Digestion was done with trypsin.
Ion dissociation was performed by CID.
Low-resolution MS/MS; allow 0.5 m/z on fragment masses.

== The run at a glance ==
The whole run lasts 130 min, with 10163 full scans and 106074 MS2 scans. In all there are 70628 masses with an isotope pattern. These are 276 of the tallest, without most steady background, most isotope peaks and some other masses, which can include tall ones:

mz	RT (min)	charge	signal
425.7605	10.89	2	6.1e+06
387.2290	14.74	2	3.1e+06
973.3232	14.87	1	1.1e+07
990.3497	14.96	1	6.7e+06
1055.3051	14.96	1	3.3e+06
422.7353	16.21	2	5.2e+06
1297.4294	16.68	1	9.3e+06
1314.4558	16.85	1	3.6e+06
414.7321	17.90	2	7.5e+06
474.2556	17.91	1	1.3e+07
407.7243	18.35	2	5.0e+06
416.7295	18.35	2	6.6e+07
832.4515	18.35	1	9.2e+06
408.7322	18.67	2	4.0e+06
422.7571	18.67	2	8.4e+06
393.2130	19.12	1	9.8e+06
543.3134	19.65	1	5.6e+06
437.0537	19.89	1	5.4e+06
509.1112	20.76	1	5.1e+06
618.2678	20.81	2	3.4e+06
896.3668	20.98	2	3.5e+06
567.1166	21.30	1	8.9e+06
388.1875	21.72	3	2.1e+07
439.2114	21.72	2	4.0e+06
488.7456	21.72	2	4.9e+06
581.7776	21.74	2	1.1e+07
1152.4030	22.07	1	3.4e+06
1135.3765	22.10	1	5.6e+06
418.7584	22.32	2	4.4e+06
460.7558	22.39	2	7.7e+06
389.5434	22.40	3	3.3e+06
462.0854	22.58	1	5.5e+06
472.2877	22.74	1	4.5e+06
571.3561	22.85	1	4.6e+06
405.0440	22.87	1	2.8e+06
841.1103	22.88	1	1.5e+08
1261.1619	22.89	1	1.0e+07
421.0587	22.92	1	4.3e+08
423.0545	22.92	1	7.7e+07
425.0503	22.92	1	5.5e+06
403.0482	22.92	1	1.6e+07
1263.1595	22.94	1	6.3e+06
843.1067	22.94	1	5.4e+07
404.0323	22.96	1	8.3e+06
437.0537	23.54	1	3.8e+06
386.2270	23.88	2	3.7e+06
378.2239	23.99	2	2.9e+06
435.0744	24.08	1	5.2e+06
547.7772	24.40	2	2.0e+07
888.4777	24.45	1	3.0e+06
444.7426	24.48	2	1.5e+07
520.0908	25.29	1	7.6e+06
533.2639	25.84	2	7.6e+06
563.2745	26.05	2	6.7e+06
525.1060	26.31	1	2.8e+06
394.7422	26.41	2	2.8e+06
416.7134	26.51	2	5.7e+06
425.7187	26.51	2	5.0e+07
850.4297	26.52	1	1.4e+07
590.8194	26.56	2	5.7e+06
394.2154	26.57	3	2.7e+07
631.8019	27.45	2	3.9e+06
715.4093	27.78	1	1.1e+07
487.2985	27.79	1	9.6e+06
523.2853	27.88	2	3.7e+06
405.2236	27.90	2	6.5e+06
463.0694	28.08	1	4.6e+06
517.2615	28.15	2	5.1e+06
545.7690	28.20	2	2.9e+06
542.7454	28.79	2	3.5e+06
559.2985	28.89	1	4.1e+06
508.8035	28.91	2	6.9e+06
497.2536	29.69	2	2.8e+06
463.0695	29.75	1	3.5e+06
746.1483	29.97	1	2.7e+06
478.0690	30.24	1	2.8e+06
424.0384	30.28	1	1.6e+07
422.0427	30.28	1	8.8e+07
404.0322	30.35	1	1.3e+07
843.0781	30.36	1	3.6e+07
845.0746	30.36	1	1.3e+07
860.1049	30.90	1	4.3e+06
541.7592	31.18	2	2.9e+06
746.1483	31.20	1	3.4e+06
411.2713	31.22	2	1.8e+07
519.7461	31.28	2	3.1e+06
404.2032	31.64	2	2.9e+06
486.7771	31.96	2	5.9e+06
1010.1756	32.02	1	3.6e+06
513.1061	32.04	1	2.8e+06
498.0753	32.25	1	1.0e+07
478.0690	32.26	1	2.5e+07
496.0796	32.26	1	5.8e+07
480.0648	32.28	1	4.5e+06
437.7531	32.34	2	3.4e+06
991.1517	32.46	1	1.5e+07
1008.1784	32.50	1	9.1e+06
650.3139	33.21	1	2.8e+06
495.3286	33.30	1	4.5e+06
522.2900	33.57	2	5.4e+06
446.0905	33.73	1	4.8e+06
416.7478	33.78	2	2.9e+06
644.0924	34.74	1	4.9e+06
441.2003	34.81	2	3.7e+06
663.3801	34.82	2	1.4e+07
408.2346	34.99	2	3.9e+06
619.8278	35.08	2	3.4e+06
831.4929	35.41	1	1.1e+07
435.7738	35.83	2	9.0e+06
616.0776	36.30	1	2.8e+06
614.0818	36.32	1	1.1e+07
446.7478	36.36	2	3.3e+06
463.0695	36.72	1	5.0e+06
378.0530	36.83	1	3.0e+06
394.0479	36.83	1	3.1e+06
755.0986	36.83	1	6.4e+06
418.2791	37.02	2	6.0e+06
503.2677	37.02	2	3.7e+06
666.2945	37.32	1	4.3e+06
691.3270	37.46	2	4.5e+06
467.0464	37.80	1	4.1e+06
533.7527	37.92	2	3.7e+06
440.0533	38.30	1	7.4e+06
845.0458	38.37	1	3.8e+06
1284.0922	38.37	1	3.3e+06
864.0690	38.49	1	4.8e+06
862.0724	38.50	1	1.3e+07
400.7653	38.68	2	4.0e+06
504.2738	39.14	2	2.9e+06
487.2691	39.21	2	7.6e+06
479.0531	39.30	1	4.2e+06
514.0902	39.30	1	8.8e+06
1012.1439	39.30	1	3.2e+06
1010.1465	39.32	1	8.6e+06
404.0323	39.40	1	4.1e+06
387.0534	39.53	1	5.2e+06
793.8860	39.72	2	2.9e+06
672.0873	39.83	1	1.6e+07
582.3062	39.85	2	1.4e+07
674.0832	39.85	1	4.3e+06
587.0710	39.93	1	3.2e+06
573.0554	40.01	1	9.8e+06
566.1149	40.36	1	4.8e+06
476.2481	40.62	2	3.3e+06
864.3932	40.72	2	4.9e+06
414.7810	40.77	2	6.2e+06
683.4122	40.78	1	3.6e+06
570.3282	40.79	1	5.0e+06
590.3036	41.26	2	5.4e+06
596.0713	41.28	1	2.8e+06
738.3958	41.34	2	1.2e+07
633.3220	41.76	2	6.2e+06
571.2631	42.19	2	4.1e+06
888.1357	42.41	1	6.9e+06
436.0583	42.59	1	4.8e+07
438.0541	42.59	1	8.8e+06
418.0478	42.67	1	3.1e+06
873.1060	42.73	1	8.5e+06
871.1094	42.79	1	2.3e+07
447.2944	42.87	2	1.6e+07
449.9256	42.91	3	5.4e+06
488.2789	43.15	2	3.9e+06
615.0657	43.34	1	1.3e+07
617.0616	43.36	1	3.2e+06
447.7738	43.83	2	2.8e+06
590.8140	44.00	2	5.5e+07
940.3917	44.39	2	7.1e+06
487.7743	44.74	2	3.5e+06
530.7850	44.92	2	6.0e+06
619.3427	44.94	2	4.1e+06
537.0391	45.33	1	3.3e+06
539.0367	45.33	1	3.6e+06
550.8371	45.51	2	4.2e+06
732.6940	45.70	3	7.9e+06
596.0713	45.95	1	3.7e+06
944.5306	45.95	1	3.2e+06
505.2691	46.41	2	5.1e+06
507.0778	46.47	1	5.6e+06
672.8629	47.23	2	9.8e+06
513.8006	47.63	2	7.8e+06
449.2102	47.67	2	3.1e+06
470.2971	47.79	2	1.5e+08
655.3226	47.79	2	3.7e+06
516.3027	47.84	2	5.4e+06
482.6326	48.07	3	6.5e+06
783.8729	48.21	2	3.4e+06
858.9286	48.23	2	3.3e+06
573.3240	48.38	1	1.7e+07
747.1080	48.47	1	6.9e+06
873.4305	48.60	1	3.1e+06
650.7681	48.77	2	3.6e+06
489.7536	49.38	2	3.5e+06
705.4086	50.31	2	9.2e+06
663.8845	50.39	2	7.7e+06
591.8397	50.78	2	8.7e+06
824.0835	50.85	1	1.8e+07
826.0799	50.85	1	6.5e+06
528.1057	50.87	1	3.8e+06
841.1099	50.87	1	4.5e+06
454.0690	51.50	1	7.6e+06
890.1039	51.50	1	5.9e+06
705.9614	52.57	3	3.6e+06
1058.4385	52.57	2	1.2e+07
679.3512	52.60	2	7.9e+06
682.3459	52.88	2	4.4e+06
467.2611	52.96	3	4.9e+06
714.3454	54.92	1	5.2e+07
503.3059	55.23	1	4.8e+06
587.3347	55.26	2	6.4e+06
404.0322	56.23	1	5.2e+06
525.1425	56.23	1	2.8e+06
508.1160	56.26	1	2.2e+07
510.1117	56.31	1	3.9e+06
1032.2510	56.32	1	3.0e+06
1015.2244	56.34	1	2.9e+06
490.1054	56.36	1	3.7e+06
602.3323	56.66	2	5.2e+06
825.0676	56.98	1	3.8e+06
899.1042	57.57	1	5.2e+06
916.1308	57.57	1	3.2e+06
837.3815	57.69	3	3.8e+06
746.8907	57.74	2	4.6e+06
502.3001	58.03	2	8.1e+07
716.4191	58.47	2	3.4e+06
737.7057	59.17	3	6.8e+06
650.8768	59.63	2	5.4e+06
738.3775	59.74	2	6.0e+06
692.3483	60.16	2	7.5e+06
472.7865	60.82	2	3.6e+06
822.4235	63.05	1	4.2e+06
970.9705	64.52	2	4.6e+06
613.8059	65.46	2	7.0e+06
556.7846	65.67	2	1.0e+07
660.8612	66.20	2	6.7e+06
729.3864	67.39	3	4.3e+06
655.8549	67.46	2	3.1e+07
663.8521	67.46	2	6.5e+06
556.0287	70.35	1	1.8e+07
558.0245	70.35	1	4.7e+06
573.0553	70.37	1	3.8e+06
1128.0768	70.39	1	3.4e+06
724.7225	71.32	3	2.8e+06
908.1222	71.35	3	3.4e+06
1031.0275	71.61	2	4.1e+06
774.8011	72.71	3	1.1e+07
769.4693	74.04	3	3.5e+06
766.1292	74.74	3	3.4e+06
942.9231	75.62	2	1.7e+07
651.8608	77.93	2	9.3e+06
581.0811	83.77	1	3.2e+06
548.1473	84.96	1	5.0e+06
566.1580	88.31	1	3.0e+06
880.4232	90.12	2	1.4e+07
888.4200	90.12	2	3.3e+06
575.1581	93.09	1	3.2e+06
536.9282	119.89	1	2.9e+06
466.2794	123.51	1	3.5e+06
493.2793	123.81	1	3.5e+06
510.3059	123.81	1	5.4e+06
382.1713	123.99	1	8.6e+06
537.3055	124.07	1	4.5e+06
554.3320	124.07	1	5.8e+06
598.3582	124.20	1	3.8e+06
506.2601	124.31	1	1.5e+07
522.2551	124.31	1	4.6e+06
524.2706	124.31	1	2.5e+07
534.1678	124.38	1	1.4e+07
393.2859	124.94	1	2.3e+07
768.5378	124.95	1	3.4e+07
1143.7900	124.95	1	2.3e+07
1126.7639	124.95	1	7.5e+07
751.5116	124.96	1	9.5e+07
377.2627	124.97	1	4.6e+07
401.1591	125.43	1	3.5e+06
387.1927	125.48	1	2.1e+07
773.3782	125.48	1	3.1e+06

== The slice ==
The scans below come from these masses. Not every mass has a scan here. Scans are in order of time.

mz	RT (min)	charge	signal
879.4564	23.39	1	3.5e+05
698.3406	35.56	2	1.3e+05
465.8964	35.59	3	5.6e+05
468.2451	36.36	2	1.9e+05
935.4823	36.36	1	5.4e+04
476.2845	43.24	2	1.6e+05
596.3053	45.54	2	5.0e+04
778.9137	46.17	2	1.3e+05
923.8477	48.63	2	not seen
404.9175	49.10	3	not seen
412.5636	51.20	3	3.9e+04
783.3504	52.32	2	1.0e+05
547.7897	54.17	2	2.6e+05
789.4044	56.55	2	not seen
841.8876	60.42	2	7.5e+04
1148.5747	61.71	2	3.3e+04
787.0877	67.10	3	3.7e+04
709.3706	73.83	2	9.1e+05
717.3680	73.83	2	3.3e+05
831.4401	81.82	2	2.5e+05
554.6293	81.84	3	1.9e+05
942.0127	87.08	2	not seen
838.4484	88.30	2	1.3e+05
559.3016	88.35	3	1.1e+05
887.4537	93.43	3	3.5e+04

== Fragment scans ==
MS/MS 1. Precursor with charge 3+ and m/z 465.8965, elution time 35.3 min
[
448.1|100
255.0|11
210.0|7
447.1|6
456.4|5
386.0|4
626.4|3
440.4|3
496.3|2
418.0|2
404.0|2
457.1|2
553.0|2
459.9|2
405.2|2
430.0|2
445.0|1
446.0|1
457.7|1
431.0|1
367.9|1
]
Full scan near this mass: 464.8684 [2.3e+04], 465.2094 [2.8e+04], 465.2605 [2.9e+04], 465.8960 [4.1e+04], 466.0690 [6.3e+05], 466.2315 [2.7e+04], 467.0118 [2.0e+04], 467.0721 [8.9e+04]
Putative IDs:
  GSFLDKDEVTER (high)
Peaks accounted for: 626.4 is y10(2+); 418.0 is y10(3+); 553.0 is y9(2+)

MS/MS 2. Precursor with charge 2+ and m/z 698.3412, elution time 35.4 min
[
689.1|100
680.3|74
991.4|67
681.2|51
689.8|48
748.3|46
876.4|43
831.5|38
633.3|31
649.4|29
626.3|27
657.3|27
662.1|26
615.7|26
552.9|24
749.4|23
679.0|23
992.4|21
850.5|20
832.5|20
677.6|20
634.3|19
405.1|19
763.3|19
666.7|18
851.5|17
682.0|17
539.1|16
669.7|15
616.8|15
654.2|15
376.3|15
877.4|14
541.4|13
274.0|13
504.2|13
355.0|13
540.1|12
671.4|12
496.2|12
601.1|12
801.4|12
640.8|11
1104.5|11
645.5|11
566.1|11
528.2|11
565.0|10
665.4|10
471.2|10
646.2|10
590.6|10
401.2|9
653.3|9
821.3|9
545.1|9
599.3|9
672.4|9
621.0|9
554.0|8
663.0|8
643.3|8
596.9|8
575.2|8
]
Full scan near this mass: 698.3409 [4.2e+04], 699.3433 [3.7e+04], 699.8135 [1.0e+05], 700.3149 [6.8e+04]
Putative IDs:
  GSFLDKDEVTER (very high)
Peaks accounted for: 689.1 is precursor-18(2+); 991.4 is y8; 748.3 is y6; 876.4 is y7; 633.3 is y5; 626.3 is y10(2+); 552.9 is y9(2+); 749.4 is y6 iso1; 992.4 is y8 iso1; 405.1 is y3 or b4; 763.3 is b7; 877.4 is y7 iso1; 274.0 is b3-18; 504.2 is y4; 496.2 is y8(2+) or b9(2+); 1104.5 is y9

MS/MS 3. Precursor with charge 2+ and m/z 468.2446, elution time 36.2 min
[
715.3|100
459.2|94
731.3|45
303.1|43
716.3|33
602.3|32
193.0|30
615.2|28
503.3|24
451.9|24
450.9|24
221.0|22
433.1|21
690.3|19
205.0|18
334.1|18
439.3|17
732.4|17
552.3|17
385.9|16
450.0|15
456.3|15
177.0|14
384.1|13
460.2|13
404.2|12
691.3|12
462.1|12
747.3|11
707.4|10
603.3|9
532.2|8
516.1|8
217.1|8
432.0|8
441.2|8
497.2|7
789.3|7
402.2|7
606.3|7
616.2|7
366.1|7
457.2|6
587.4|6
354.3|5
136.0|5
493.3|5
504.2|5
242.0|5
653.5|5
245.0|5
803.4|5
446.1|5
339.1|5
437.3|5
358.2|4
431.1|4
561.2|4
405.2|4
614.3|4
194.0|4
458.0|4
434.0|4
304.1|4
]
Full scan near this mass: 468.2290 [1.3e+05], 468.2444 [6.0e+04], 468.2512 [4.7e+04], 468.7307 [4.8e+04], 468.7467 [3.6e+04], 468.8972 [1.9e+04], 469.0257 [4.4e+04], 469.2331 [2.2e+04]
Putative IDs:
  GFEVVDAAK (very high)
Peaks accounted for: 459.2 is precursor-18(2+); 731.3 is y7; 602.3 is y6; 503.3 is y5; 433.1 is b4; 690.3 is a7; 205.0 is b2; 334.1 is b3; 732.4 is y7 iso1; 177.0 is a2; 404.2 is y4; 603.3 is y6 iso1; 532.2 is b5; 789.3 is b8; 504.2 is y5 iso1; 434.0 is b4 iso1

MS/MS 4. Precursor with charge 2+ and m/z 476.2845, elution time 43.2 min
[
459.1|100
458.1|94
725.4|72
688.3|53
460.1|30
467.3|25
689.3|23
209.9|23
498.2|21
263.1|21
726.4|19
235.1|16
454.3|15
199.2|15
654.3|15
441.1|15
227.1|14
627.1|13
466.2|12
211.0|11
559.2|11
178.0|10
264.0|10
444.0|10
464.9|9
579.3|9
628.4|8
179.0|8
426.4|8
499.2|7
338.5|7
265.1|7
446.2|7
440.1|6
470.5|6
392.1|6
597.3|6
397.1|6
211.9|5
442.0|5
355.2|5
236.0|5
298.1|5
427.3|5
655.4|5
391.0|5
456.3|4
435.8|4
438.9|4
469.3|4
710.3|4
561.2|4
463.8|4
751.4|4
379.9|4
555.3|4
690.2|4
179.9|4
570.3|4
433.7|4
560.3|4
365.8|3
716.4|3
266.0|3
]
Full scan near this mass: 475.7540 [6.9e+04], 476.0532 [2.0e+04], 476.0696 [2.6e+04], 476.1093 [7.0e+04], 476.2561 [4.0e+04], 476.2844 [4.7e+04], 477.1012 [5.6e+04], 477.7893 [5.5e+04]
Putative IDs:
  IIARYSTK (low)
  LLAELQHK (very low)
More than one sequence is compatible with the scan.
Peaks accounted for, assuming the first: 725.4 is y6; 467.3 is precursor-18(2+); 498.2 is y4; 726.4 is y6 iso1; 454.3 is b4; 199.2 is a2; 654.3 is y5; 227.1 is b2; 499.2 is y4 iso1; 298.1 is b3; 655.4 is y5 iso1

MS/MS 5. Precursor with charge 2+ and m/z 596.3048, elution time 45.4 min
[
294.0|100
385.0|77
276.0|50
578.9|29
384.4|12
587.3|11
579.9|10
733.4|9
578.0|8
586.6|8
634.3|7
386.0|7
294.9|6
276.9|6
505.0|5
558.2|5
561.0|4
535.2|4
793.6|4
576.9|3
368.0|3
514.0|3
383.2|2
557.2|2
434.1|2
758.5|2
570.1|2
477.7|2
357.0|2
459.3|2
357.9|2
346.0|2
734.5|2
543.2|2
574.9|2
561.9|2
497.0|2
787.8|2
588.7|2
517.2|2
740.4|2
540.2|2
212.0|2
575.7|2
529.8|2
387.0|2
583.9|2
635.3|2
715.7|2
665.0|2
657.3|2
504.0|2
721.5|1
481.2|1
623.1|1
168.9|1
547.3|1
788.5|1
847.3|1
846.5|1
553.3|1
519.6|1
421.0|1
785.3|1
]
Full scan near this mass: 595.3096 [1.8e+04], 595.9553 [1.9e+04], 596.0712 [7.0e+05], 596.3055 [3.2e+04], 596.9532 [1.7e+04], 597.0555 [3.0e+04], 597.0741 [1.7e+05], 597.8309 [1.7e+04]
Putative IDs:
  VDMIVVTDGSR (high)
Peaks accounted for: 587.3 is precursor-18(2+); 733.4 is y7; 634.3 is y6; 558.2 is b5; 535.2 is y5; 434.1 is y4; 758.5 is b7; 459.3 is b4; 346.0 is b3; 734.5 is y7 iso1; 635.3 is y6 iso1

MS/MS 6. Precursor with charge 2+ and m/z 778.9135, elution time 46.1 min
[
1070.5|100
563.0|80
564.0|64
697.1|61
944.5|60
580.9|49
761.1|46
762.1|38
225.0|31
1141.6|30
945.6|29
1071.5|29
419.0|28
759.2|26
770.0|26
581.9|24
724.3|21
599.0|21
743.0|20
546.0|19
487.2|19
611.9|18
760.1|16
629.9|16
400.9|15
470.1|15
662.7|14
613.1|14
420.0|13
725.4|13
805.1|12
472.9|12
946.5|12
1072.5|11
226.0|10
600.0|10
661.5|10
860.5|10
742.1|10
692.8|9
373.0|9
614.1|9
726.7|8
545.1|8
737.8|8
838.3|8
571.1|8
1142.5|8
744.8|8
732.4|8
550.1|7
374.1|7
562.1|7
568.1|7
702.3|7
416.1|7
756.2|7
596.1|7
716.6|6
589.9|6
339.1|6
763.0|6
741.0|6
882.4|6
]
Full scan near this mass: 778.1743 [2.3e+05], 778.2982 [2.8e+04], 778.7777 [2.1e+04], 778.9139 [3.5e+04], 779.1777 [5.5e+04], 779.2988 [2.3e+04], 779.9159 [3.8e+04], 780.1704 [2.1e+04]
Putative IDs:
  MGNIAPLTGTQGQIR (very high)
Peaks accounted for: 1070.5 is y10; 1141.6 is y11; 1071.5 is y10 iso1; 770.0 is precursor-18(2+); 487.2 is b5; 470.1 is b5-17; 860.5 is y8; 838.3 is b9-17; 1142.5 is y11 iso1; 702.3 is y6; 416.1 is b4

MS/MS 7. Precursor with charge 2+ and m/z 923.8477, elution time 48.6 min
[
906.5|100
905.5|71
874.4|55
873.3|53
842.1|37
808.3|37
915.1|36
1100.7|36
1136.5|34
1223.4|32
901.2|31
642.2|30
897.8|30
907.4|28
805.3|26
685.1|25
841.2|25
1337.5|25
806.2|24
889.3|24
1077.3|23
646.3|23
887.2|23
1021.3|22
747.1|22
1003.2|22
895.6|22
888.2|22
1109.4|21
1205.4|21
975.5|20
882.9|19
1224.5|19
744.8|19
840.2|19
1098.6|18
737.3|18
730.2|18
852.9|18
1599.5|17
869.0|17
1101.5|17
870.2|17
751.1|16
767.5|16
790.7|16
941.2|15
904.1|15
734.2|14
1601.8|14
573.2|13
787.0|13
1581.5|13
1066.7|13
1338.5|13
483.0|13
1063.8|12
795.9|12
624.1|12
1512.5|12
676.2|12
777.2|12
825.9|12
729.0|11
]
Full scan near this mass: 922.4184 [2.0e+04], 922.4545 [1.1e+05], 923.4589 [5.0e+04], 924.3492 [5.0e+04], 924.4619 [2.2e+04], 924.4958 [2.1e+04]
Putative IDs:
  SC[+57.0215]DFNSDDTYC[+57.0215]FSTK (very high)
Peaks accounted for: 906.5 is y7; 808.3 is b7-18; 915.1 is precursor-18(2+); 1136.5 is y9; 1223.4 is y10; 642.2 is y5; 907.4 is y7 iso1; 805.3 is y6; 1337.5 is y11; 889.3 is y7-17; 1021.3 is y8; 1205.4 is b10 or y10-18; 1224.5 is y10 iso1; 1599.5 is b13; 941.2 is b8; 1581.5 is b13-18; 1338.5 is y11 iso1; 624.1 is b5; 1512.5 is b12

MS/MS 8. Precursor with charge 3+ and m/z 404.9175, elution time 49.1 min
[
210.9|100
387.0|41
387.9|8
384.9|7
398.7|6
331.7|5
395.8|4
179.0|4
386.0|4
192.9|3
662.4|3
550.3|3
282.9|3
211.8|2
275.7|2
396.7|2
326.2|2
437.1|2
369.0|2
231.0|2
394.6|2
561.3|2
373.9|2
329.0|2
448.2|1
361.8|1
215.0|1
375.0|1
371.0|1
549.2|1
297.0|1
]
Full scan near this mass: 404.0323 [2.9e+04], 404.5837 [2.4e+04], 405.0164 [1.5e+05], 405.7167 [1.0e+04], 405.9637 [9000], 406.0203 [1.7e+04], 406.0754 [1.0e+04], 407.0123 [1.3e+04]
Putative IDs:
  HVSLITITLSK as its M+1 isotope (moderate)
Peaks accounted for: 398.7 is precursor-18(3+); 331.7 is y6(2+); 662.4 is y6; 550.3 is b5; 275.7 is b5(2+); 561.3 is y5

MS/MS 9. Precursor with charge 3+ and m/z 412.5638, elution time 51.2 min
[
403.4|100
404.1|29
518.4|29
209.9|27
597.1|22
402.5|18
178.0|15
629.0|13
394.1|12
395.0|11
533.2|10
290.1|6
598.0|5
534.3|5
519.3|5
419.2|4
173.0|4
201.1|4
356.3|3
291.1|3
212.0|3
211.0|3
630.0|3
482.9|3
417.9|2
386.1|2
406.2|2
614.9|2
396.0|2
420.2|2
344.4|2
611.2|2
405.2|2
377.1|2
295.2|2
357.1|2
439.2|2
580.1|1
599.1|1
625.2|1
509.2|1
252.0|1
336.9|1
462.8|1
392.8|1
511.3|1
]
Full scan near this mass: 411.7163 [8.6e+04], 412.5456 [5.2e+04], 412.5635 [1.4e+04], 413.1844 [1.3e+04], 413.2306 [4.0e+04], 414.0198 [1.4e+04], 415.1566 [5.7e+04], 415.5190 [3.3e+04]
Putative IDs: no reliable match

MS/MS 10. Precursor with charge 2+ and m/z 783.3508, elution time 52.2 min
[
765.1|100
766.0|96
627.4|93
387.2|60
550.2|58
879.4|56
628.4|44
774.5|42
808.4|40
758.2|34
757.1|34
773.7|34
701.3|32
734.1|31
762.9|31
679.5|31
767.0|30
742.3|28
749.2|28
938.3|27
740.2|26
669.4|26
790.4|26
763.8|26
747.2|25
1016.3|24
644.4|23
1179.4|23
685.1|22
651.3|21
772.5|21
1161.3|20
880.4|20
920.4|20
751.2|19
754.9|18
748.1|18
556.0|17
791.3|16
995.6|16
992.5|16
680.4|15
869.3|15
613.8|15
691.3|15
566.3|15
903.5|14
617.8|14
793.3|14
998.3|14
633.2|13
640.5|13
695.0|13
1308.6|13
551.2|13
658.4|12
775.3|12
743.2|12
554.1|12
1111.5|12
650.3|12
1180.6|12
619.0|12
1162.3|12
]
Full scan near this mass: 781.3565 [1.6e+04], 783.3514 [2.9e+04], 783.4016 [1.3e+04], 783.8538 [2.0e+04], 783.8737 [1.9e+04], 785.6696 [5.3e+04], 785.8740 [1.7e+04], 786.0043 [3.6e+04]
Putative IDs:
  EELDSLAEEYPDR (very high)
Peaks accounted for: 387.2 is y3; 550.2 is y4; 879.4 is y7; 774.5 is precursor-18(2+); 808.4 is y6; 758.2 is b7; 679.5 is y5; 740.2 is b7-18; 669.4 is b6-18; 1016.3 is b9; 1179.4 is b10; 880.4 is y7 iso1; 992.5 is y8; 680.4 is y5 iso1; 869.3 is b8-18; 998.3 is b9-18; 551.2 is y4 iso1; 1180.6 is b10 iso1

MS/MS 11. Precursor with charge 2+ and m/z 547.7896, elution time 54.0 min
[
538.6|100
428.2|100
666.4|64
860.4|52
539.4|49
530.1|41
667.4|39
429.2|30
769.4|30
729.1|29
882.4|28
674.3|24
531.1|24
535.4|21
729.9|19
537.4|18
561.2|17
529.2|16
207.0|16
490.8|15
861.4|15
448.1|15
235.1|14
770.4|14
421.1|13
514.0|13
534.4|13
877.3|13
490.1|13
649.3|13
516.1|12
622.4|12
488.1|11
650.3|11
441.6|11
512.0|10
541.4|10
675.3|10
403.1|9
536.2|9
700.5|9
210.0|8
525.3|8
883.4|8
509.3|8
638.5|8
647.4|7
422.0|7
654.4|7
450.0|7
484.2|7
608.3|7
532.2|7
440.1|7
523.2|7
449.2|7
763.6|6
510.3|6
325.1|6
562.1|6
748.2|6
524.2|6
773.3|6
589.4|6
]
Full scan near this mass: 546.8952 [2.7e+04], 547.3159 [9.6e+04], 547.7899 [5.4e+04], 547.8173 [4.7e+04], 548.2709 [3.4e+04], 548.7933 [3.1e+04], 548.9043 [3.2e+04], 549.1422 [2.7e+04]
Putative IDs:
  SFSVLLDDAK (very high)
Peaks accounted for: 538.6 is precursor-18(2+); 860.4 is y8; 674.3 is y6; 561.2 is y5; 207.0 is a2; 861.4 is y8 iso1; 448.1 is y4; 235.1 is b2; 421.1 is b4; 877.3 is b8; 675.3 is y6 iso1; 403.1 is b4-18; 647.4 is b6; 562.1 is y5 iso1; 773.3 is y7

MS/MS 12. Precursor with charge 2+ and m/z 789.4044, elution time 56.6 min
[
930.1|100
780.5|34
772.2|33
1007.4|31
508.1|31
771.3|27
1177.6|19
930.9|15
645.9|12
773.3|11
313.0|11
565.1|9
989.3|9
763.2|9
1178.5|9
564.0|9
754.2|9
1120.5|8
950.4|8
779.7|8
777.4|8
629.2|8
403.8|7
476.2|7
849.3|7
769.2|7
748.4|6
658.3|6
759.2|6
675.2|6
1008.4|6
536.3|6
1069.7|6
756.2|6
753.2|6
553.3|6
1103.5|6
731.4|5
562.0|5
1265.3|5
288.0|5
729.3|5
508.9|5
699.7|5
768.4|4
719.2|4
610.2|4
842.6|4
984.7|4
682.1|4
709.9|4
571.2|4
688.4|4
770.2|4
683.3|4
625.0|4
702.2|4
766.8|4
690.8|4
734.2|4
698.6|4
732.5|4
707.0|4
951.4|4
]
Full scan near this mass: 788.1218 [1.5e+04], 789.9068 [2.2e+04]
Putative IDs:
  SSIIGLGTDEESLTR (very high)
Peaks accounted for: 780.5 is precursor-18(2+); 1007.4 is y9; 1177.6 is y11; 645.9 is y12(2+); 989.3 is y9-18; 1178.5 is y11 iso1; 1120.5 is y10; 950.4 is y8; 476.2 is y4; 849.3 is y7; 1008.4 is y9 iso1; 553.3 is b6-18; 1103.5 is y10-17; 288.0 is b3; 729.3 is b8; 571.2 is b6; 734.2 is y6; 951.4 is y8 iso1

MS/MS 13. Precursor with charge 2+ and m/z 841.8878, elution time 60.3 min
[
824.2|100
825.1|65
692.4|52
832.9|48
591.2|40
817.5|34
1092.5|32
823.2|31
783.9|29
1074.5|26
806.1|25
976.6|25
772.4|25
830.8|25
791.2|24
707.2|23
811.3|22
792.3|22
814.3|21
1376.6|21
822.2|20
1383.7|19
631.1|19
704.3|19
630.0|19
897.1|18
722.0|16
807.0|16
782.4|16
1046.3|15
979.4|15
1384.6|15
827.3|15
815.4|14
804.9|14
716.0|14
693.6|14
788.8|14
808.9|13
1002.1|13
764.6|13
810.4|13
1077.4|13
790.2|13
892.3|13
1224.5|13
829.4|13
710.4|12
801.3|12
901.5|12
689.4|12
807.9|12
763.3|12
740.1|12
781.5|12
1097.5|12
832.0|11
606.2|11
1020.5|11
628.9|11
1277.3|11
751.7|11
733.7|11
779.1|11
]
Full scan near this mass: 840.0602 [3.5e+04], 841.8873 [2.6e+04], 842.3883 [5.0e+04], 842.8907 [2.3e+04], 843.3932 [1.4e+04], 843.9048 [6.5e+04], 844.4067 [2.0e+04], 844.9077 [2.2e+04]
Putative IDs:
  ITDEFTGAGSIGQVC[+57.0215]Q (very high)
Peaks accounted for: 832.9 is precursor-18(2+); 591.2 is y5; 817.5 is b8-18; 1092.5 is b11; 1074.5 is b11-18; 976.6 is y10; 791.2 is y7; 707.2 is b6; 1376.6 is b14; 704.3 is y6; 979.4 is b10; 1077.4 is y11; 892.3 is b9; 1224.5 is y12; 606.2 is b5

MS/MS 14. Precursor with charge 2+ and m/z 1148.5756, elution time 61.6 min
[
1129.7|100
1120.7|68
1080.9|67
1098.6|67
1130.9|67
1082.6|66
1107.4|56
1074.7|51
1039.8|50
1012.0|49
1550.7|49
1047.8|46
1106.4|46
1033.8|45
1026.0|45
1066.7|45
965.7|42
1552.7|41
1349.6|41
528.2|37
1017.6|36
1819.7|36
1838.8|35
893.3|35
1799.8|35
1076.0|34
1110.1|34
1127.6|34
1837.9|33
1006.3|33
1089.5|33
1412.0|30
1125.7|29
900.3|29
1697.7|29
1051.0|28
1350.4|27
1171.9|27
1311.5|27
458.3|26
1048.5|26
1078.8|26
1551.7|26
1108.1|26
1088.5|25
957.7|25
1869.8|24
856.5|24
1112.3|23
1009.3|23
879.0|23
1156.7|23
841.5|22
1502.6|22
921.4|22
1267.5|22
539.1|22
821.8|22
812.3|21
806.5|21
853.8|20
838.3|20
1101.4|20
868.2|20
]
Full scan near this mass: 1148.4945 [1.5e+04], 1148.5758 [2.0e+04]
Putative IDs:
  AQLLATFNSYNDQFSHPITK as its M+1 isotope (very high)
Peaks accounted for: 1550.7 is y13; 1349.6 is y11; 1838.8 is b16 iso1; 1837.9 is b16; 900.3 is y15(2+); 1697.7 is y14; 458.3 is y4; 1048.5 is y18(2+); 1551.7 is y13 iso1; 957.7 is y8; 1869.8 is y16; 841.5 is b8-18

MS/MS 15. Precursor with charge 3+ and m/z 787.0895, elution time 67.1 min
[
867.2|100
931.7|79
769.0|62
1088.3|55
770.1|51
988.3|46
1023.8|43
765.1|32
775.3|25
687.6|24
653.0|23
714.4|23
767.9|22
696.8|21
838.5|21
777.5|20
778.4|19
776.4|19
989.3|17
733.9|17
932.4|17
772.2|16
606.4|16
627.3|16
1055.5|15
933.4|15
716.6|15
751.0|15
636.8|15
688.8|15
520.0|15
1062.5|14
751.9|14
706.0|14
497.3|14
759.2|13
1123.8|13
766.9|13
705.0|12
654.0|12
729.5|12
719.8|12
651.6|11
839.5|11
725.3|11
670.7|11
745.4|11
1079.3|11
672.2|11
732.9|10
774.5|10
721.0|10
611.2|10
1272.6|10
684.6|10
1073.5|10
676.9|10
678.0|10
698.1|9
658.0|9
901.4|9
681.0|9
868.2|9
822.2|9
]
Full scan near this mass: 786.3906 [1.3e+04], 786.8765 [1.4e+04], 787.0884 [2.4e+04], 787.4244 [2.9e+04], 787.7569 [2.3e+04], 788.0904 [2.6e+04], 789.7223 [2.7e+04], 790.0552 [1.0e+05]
Putative IDs:
  IAEALEGFTSERPELLLQQSK (very high)
Peaks accounted for: 867.2 is y15(2+); 931.7 is y16(2+); 1088.3 is y19(2+); 988.3 is y17(2+); 1023.8 is y18(2+); 765.1 is y13(2+); 653.0 is b12(2+); 714.4 is y12(2+); 838.5 is y14(2+); 932.4 is b9; 606.4 is y10(2+); 627.3 is b6; 1055.5 is y9; 1123.8 is y20(2+); 670.7 is y11(2+)

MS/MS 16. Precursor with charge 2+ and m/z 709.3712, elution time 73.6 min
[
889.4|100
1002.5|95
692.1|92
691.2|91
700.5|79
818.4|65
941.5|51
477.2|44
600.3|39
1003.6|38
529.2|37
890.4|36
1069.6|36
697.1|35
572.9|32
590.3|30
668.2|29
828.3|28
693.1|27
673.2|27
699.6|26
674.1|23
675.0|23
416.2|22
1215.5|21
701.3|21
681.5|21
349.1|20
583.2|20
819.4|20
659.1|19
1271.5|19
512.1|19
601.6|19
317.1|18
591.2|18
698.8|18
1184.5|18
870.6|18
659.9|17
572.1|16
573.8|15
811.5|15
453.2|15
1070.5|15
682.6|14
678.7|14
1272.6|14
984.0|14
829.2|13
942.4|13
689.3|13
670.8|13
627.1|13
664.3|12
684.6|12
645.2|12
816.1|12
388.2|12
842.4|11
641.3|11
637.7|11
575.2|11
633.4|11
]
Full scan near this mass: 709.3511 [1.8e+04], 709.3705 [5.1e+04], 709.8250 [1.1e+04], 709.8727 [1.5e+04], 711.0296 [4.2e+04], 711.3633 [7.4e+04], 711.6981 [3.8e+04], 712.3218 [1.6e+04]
Putative IDs:
  AMNVLADILQDSK (very high)
Peaks accounted for: 889.4 is y8; 1002.5 is y9; 700.5 is precursor-18(2+); 818.4 is y7; 941.5 is b9; 477.2 is y4; 600.3 is b6; 1003.6 is y9 iso1; 529.2 is b5; 890.4 is y8 iso1; 1069.6 is b10; 590.3 is y5; 828.3 is b8; 416.2 is b4; 1215.5 is y11; 349.1 is y3; 583.2 is b6-17; 819.4 is y7 iso1; 1271.5 is b12; 512.1 is b5-17; 317.1 is b3; 1184.5 is b11; 1070.5 is b10 iso1; 1272.6 is b12 iso1; 829.2 is b8 iso1; 942.4 is b9 iso1; 388.2 is a4

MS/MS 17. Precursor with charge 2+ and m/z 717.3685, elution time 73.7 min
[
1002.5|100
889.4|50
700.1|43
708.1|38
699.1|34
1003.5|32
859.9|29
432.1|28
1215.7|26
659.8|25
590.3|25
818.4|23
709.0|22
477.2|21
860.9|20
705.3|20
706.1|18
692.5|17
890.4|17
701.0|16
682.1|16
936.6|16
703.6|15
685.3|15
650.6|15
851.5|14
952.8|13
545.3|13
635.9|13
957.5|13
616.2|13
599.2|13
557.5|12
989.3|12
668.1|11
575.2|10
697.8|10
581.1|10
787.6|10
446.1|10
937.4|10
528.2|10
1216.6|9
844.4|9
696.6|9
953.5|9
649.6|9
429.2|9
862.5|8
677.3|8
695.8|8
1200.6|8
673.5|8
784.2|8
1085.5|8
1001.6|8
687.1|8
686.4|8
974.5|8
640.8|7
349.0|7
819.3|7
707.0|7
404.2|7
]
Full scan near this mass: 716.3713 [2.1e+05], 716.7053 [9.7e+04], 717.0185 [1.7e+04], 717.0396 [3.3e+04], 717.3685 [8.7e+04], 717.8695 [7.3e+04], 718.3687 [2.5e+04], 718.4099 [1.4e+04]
Relative to scan 16, the neutral mass is about 15.99 Da heavier. The peaks in common include scan 16's y3, y4, y5, y7, y8, y9 and y11. Shifted by that mass: that scan's b4 to 432.1, b5 to 545.3, b6 to 616.2, b8 to 844.4, b9 to 957.5.
Putative IDs:
  AM[+15.9949]NVLADILQDSK (very high)
Peaks accounted for: 1002.5 is y9; 889.4 is y8; 708.1 is precursor-18(2+); 1003.5 is y9 iso1; 432.1 is b4; 1215.7 is y11; 590.3 is y5; 818.4 is y7; 477.2 is y4; 890.4 is y8 iso1; 545.3 is b5; 957.5 is b9; 616.2 is b6; 599.2 is b6-17; 528.2 is b5-17; 1216.6 is y11 iso1; 844.4 is b8; 1200.6 is b11; 1085.5 is b10; 349.0 is y3; 819.3 is y7 iso1; 404.2 is a4

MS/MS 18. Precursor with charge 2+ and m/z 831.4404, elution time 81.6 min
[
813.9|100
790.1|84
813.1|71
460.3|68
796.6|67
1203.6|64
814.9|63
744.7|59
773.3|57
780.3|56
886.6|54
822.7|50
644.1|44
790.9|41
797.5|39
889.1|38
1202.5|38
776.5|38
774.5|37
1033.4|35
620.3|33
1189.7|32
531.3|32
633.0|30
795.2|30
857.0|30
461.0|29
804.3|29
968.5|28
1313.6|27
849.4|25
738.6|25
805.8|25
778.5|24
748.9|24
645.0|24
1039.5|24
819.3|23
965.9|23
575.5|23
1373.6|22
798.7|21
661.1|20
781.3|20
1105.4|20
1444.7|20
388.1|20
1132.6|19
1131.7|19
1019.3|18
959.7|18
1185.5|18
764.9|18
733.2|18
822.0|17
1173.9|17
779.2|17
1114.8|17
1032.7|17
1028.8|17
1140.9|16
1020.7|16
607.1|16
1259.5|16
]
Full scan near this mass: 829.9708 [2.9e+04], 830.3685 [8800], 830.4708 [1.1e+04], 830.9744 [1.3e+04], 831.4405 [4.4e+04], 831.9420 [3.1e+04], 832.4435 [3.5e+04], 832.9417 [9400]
Putative IDs:
  EYLAAEVLELAGNAAK (very high)
Peaks accounted for: 460.3 is y5; 773.3 is y8; 886.6 is y9; 822.7 is precursor-18(2+); 644.1 is y7; 1202.5 is b11; 776.5 is b7; 531.3 is y6; 968.5 is y10-17; 645.0 is y7 iso1; 1373.6 is b13; 1444.7 is b14; 388.1 is b3-18; 1131.7 is b10; 1185.5 is y12; 1114.8 is y11; 1259.5 is b12

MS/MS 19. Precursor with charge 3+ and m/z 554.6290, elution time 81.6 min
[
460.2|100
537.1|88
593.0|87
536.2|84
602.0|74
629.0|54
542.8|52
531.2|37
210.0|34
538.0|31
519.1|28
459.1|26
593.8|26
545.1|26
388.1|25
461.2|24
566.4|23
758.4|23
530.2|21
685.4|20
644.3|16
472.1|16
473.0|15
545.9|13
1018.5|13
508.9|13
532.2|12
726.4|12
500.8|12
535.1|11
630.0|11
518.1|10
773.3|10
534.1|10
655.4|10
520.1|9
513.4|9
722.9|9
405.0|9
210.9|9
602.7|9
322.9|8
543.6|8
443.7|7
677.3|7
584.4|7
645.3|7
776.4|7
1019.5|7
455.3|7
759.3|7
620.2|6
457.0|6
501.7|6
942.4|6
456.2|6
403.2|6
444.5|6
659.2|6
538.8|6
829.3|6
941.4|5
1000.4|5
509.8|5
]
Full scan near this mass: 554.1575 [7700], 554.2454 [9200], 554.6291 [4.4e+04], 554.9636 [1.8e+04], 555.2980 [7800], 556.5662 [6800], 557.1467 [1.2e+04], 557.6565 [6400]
The same neutral mass as scan 18, in a different charge state and at about the same time. Shared peaks include scan 18's b7, y5, y6, y7 and y8.
Putative IDs:
  EYLAAEVLELAGNAAK (very high)
Peaks accounted for: 460.2 is y5; 593.0 is b11-18(2+) or y12(2+); 602.0 is b11(2+); 629.0 is y13(2+); 531.2 is y6; 459.1 is b4-18; 388.1 is b3-18; 461.2 is y5 iso1; 566.4 is b10(2+); 530.2 is b5-18; 685.4 is y14(2+); 644.3 is y7; 1018.5 is b9; 532.2 is y6 iso1; 500.8 is b9-18(2+); 773.3 is y8; 722.9 is b14(2+); 322.9 is y7(2+); 443.7 is y9(2+); 677.3 is b6; 584.4 is y12-18(2+); 645.3 is y7 iso1; 776.4 is b7; 1019.5 is b9 iso1; 403.2 is y4; 659.2 is b6-18; 1000.4 is b9-18

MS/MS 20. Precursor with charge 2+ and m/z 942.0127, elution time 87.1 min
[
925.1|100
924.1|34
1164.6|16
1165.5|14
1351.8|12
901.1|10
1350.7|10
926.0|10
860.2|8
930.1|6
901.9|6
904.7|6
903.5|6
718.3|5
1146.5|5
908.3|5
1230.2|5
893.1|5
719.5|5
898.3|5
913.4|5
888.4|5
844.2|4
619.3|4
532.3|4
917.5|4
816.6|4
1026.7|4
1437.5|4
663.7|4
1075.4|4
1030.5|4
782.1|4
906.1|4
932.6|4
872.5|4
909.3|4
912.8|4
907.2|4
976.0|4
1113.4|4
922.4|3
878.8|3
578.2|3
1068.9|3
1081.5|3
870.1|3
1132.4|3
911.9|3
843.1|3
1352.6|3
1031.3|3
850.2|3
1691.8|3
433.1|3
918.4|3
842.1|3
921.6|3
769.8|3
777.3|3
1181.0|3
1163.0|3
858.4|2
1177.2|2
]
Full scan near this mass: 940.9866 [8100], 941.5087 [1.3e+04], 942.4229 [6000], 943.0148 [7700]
Putative IDs:
  YVAVVWPDIPSFVVYK as its M+1 isotope (low)
Peaks accounted for: 1164.6 is y10; 1165.5 is y10 iso1; 1350.7 is y11; 860.2 is y15(2+); 718.3 is b6; 1146.5 is y10-18; 532.3 is b5; 932.6 is precursor-18(2+); 433.1 is b4

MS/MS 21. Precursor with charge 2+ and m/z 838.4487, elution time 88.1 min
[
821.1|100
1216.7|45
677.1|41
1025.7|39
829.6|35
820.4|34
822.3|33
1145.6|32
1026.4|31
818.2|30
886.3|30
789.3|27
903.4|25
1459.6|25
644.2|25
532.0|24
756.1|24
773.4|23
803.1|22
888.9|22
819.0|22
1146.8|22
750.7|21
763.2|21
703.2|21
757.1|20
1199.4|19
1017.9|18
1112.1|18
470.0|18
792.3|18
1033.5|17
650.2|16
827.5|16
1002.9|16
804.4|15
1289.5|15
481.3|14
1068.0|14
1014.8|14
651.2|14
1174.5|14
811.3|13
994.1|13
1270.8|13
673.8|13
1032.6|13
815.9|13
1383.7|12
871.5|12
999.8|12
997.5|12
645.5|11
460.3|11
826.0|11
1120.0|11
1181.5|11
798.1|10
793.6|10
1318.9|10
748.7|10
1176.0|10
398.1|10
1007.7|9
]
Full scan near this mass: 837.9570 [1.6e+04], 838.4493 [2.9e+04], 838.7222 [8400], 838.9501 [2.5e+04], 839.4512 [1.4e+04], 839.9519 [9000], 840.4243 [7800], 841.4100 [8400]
Putative IDs:
  EYLAAELLELAGNAAK (low)
  EYLAAEILELAGNAAK (low)
These differ only by I and L, which have the same mass.
Peaks accounted for, assuming the first: 1216.7 is b11; 677.1 is b6; 829.6 is precursor-18(2+); 1145.6 is b10; 886.3 is y9; 903.4 is b8; 644.2 is y7; 773.4 is y8; 1199.4 is y12; 1270.8 is y13; 1032.6 is b9; 1383.7 is y14; 460.3 is y5

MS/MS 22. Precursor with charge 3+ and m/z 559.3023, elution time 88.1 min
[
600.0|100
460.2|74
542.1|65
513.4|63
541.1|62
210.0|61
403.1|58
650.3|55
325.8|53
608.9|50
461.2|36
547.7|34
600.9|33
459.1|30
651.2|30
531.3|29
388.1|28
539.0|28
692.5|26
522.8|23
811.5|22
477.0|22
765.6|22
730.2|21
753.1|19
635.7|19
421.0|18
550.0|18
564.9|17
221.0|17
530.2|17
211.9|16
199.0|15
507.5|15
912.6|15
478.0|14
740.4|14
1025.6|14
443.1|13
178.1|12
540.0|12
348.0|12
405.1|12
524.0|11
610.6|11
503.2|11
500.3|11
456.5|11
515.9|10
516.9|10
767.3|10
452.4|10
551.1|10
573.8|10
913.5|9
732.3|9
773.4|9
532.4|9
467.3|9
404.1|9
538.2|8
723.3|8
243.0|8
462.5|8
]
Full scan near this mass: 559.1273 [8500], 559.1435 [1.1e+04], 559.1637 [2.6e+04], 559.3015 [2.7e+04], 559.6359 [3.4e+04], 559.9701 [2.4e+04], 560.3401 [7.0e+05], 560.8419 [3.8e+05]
Putative IDs:
  EYLAAELLELAGNAAK (low)
  EYLAAEILELAGNAAK (low)
These differ only by I and L, which have the same mass.
Peaks accounted for, assuming the first: 600.0 is y12(2+) or b11-18(2+); 460.2 is y5; 403.1 is y4; 608.9 is b11(2+); 459.1 is b4-18; 531.3 is y6; 388.1 is b3-18; 692.5 is y14(2+); 477.0 is b4; 635.7 is y13(2+); 564.9 is y11(2+); 530.2 is b5-18; 500.3 is y10(2+); 452.4 is b8(2+); 773.4 is y8; 532.4 is y6 iso1; 404.1 is y4 iso1

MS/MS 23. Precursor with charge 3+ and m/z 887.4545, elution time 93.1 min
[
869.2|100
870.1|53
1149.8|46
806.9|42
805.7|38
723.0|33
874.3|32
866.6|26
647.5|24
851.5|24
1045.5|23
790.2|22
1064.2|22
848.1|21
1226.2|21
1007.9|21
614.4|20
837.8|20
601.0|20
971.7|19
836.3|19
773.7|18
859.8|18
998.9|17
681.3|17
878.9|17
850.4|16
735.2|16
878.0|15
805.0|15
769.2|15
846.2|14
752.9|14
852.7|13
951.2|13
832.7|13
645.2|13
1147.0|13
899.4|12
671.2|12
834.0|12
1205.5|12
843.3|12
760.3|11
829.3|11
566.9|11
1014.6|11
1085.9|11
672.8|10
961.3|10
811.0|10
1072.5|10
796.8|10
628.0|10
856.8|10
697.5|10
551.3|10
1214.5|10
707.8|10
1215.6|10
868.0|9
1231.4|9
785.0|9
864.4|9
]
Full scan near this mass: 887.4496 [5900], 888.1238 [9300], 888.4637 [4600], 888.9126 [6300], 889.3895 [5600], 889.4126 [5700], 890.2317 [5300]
Putative IDs:
  IVMDGSPETPLEYIQVQIANVESK (low)
Peaks accounted for: 1149.8 is b21(2+); 647.5 is y6; 773.7 is b14(2+); 951.2 is b17(2+); 760.3 is y7; 829.3 is b8

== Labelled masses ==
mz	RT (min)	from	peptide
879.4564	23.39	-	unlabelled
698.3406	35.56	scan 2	GSFLDKDEVTER
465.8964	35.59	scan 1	GSFLDKDEVTER
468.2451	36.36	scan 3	GFEVVDAAK
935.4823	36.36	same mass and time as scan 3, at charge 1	GFEVVDAAK
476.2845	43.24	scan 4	IIARYSTK (only a guess)
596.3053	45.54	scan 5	VDMIVVTDGSR
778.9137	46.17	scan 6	MGNIAPLTGTQGQIR
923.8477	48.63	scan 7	SC[+57.0215]DFNSDDTYC[+57.0215]FSTK
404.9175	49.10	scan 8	HVSLITITLSK as its M+1 isotope (uncertain)
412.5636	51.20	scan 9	unlabelled
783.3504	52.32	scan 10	EELDSLAEEYPDR
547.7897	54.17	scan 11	SFSVLLDDAK
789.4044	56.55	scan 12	SSIIGLGTDEESLTR
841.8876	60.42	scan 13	ITDEFTGAGSIGQVC[+57.0215]Q
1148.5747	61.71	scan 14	AQLLATFNSYNDQFSHPITK as its M+1 isotope
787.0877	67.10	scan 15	IAEALEGFTSERPELLLQQSK
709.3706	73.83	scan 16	AMNVLADILQDSK
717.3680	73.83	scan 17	AM[+15.9949]NVLADILQDSK
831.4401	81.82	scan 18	EYLAAEVLELAGNAAK
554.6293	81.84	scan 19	EYLAAEVLELAGNAAK
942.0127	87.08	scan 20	YVAVVWPDIPSFVVYK as its M+1 isotope (uncertain)
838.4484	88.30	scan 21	EYLAAELLELAGNAAK (I or L uncertain)
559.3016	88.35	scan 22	EYLAAELLELAGNAAK (I or L uncertain)
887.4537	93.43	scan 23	IVMDGSPETPLEYIQVQIANVESK (uncertain)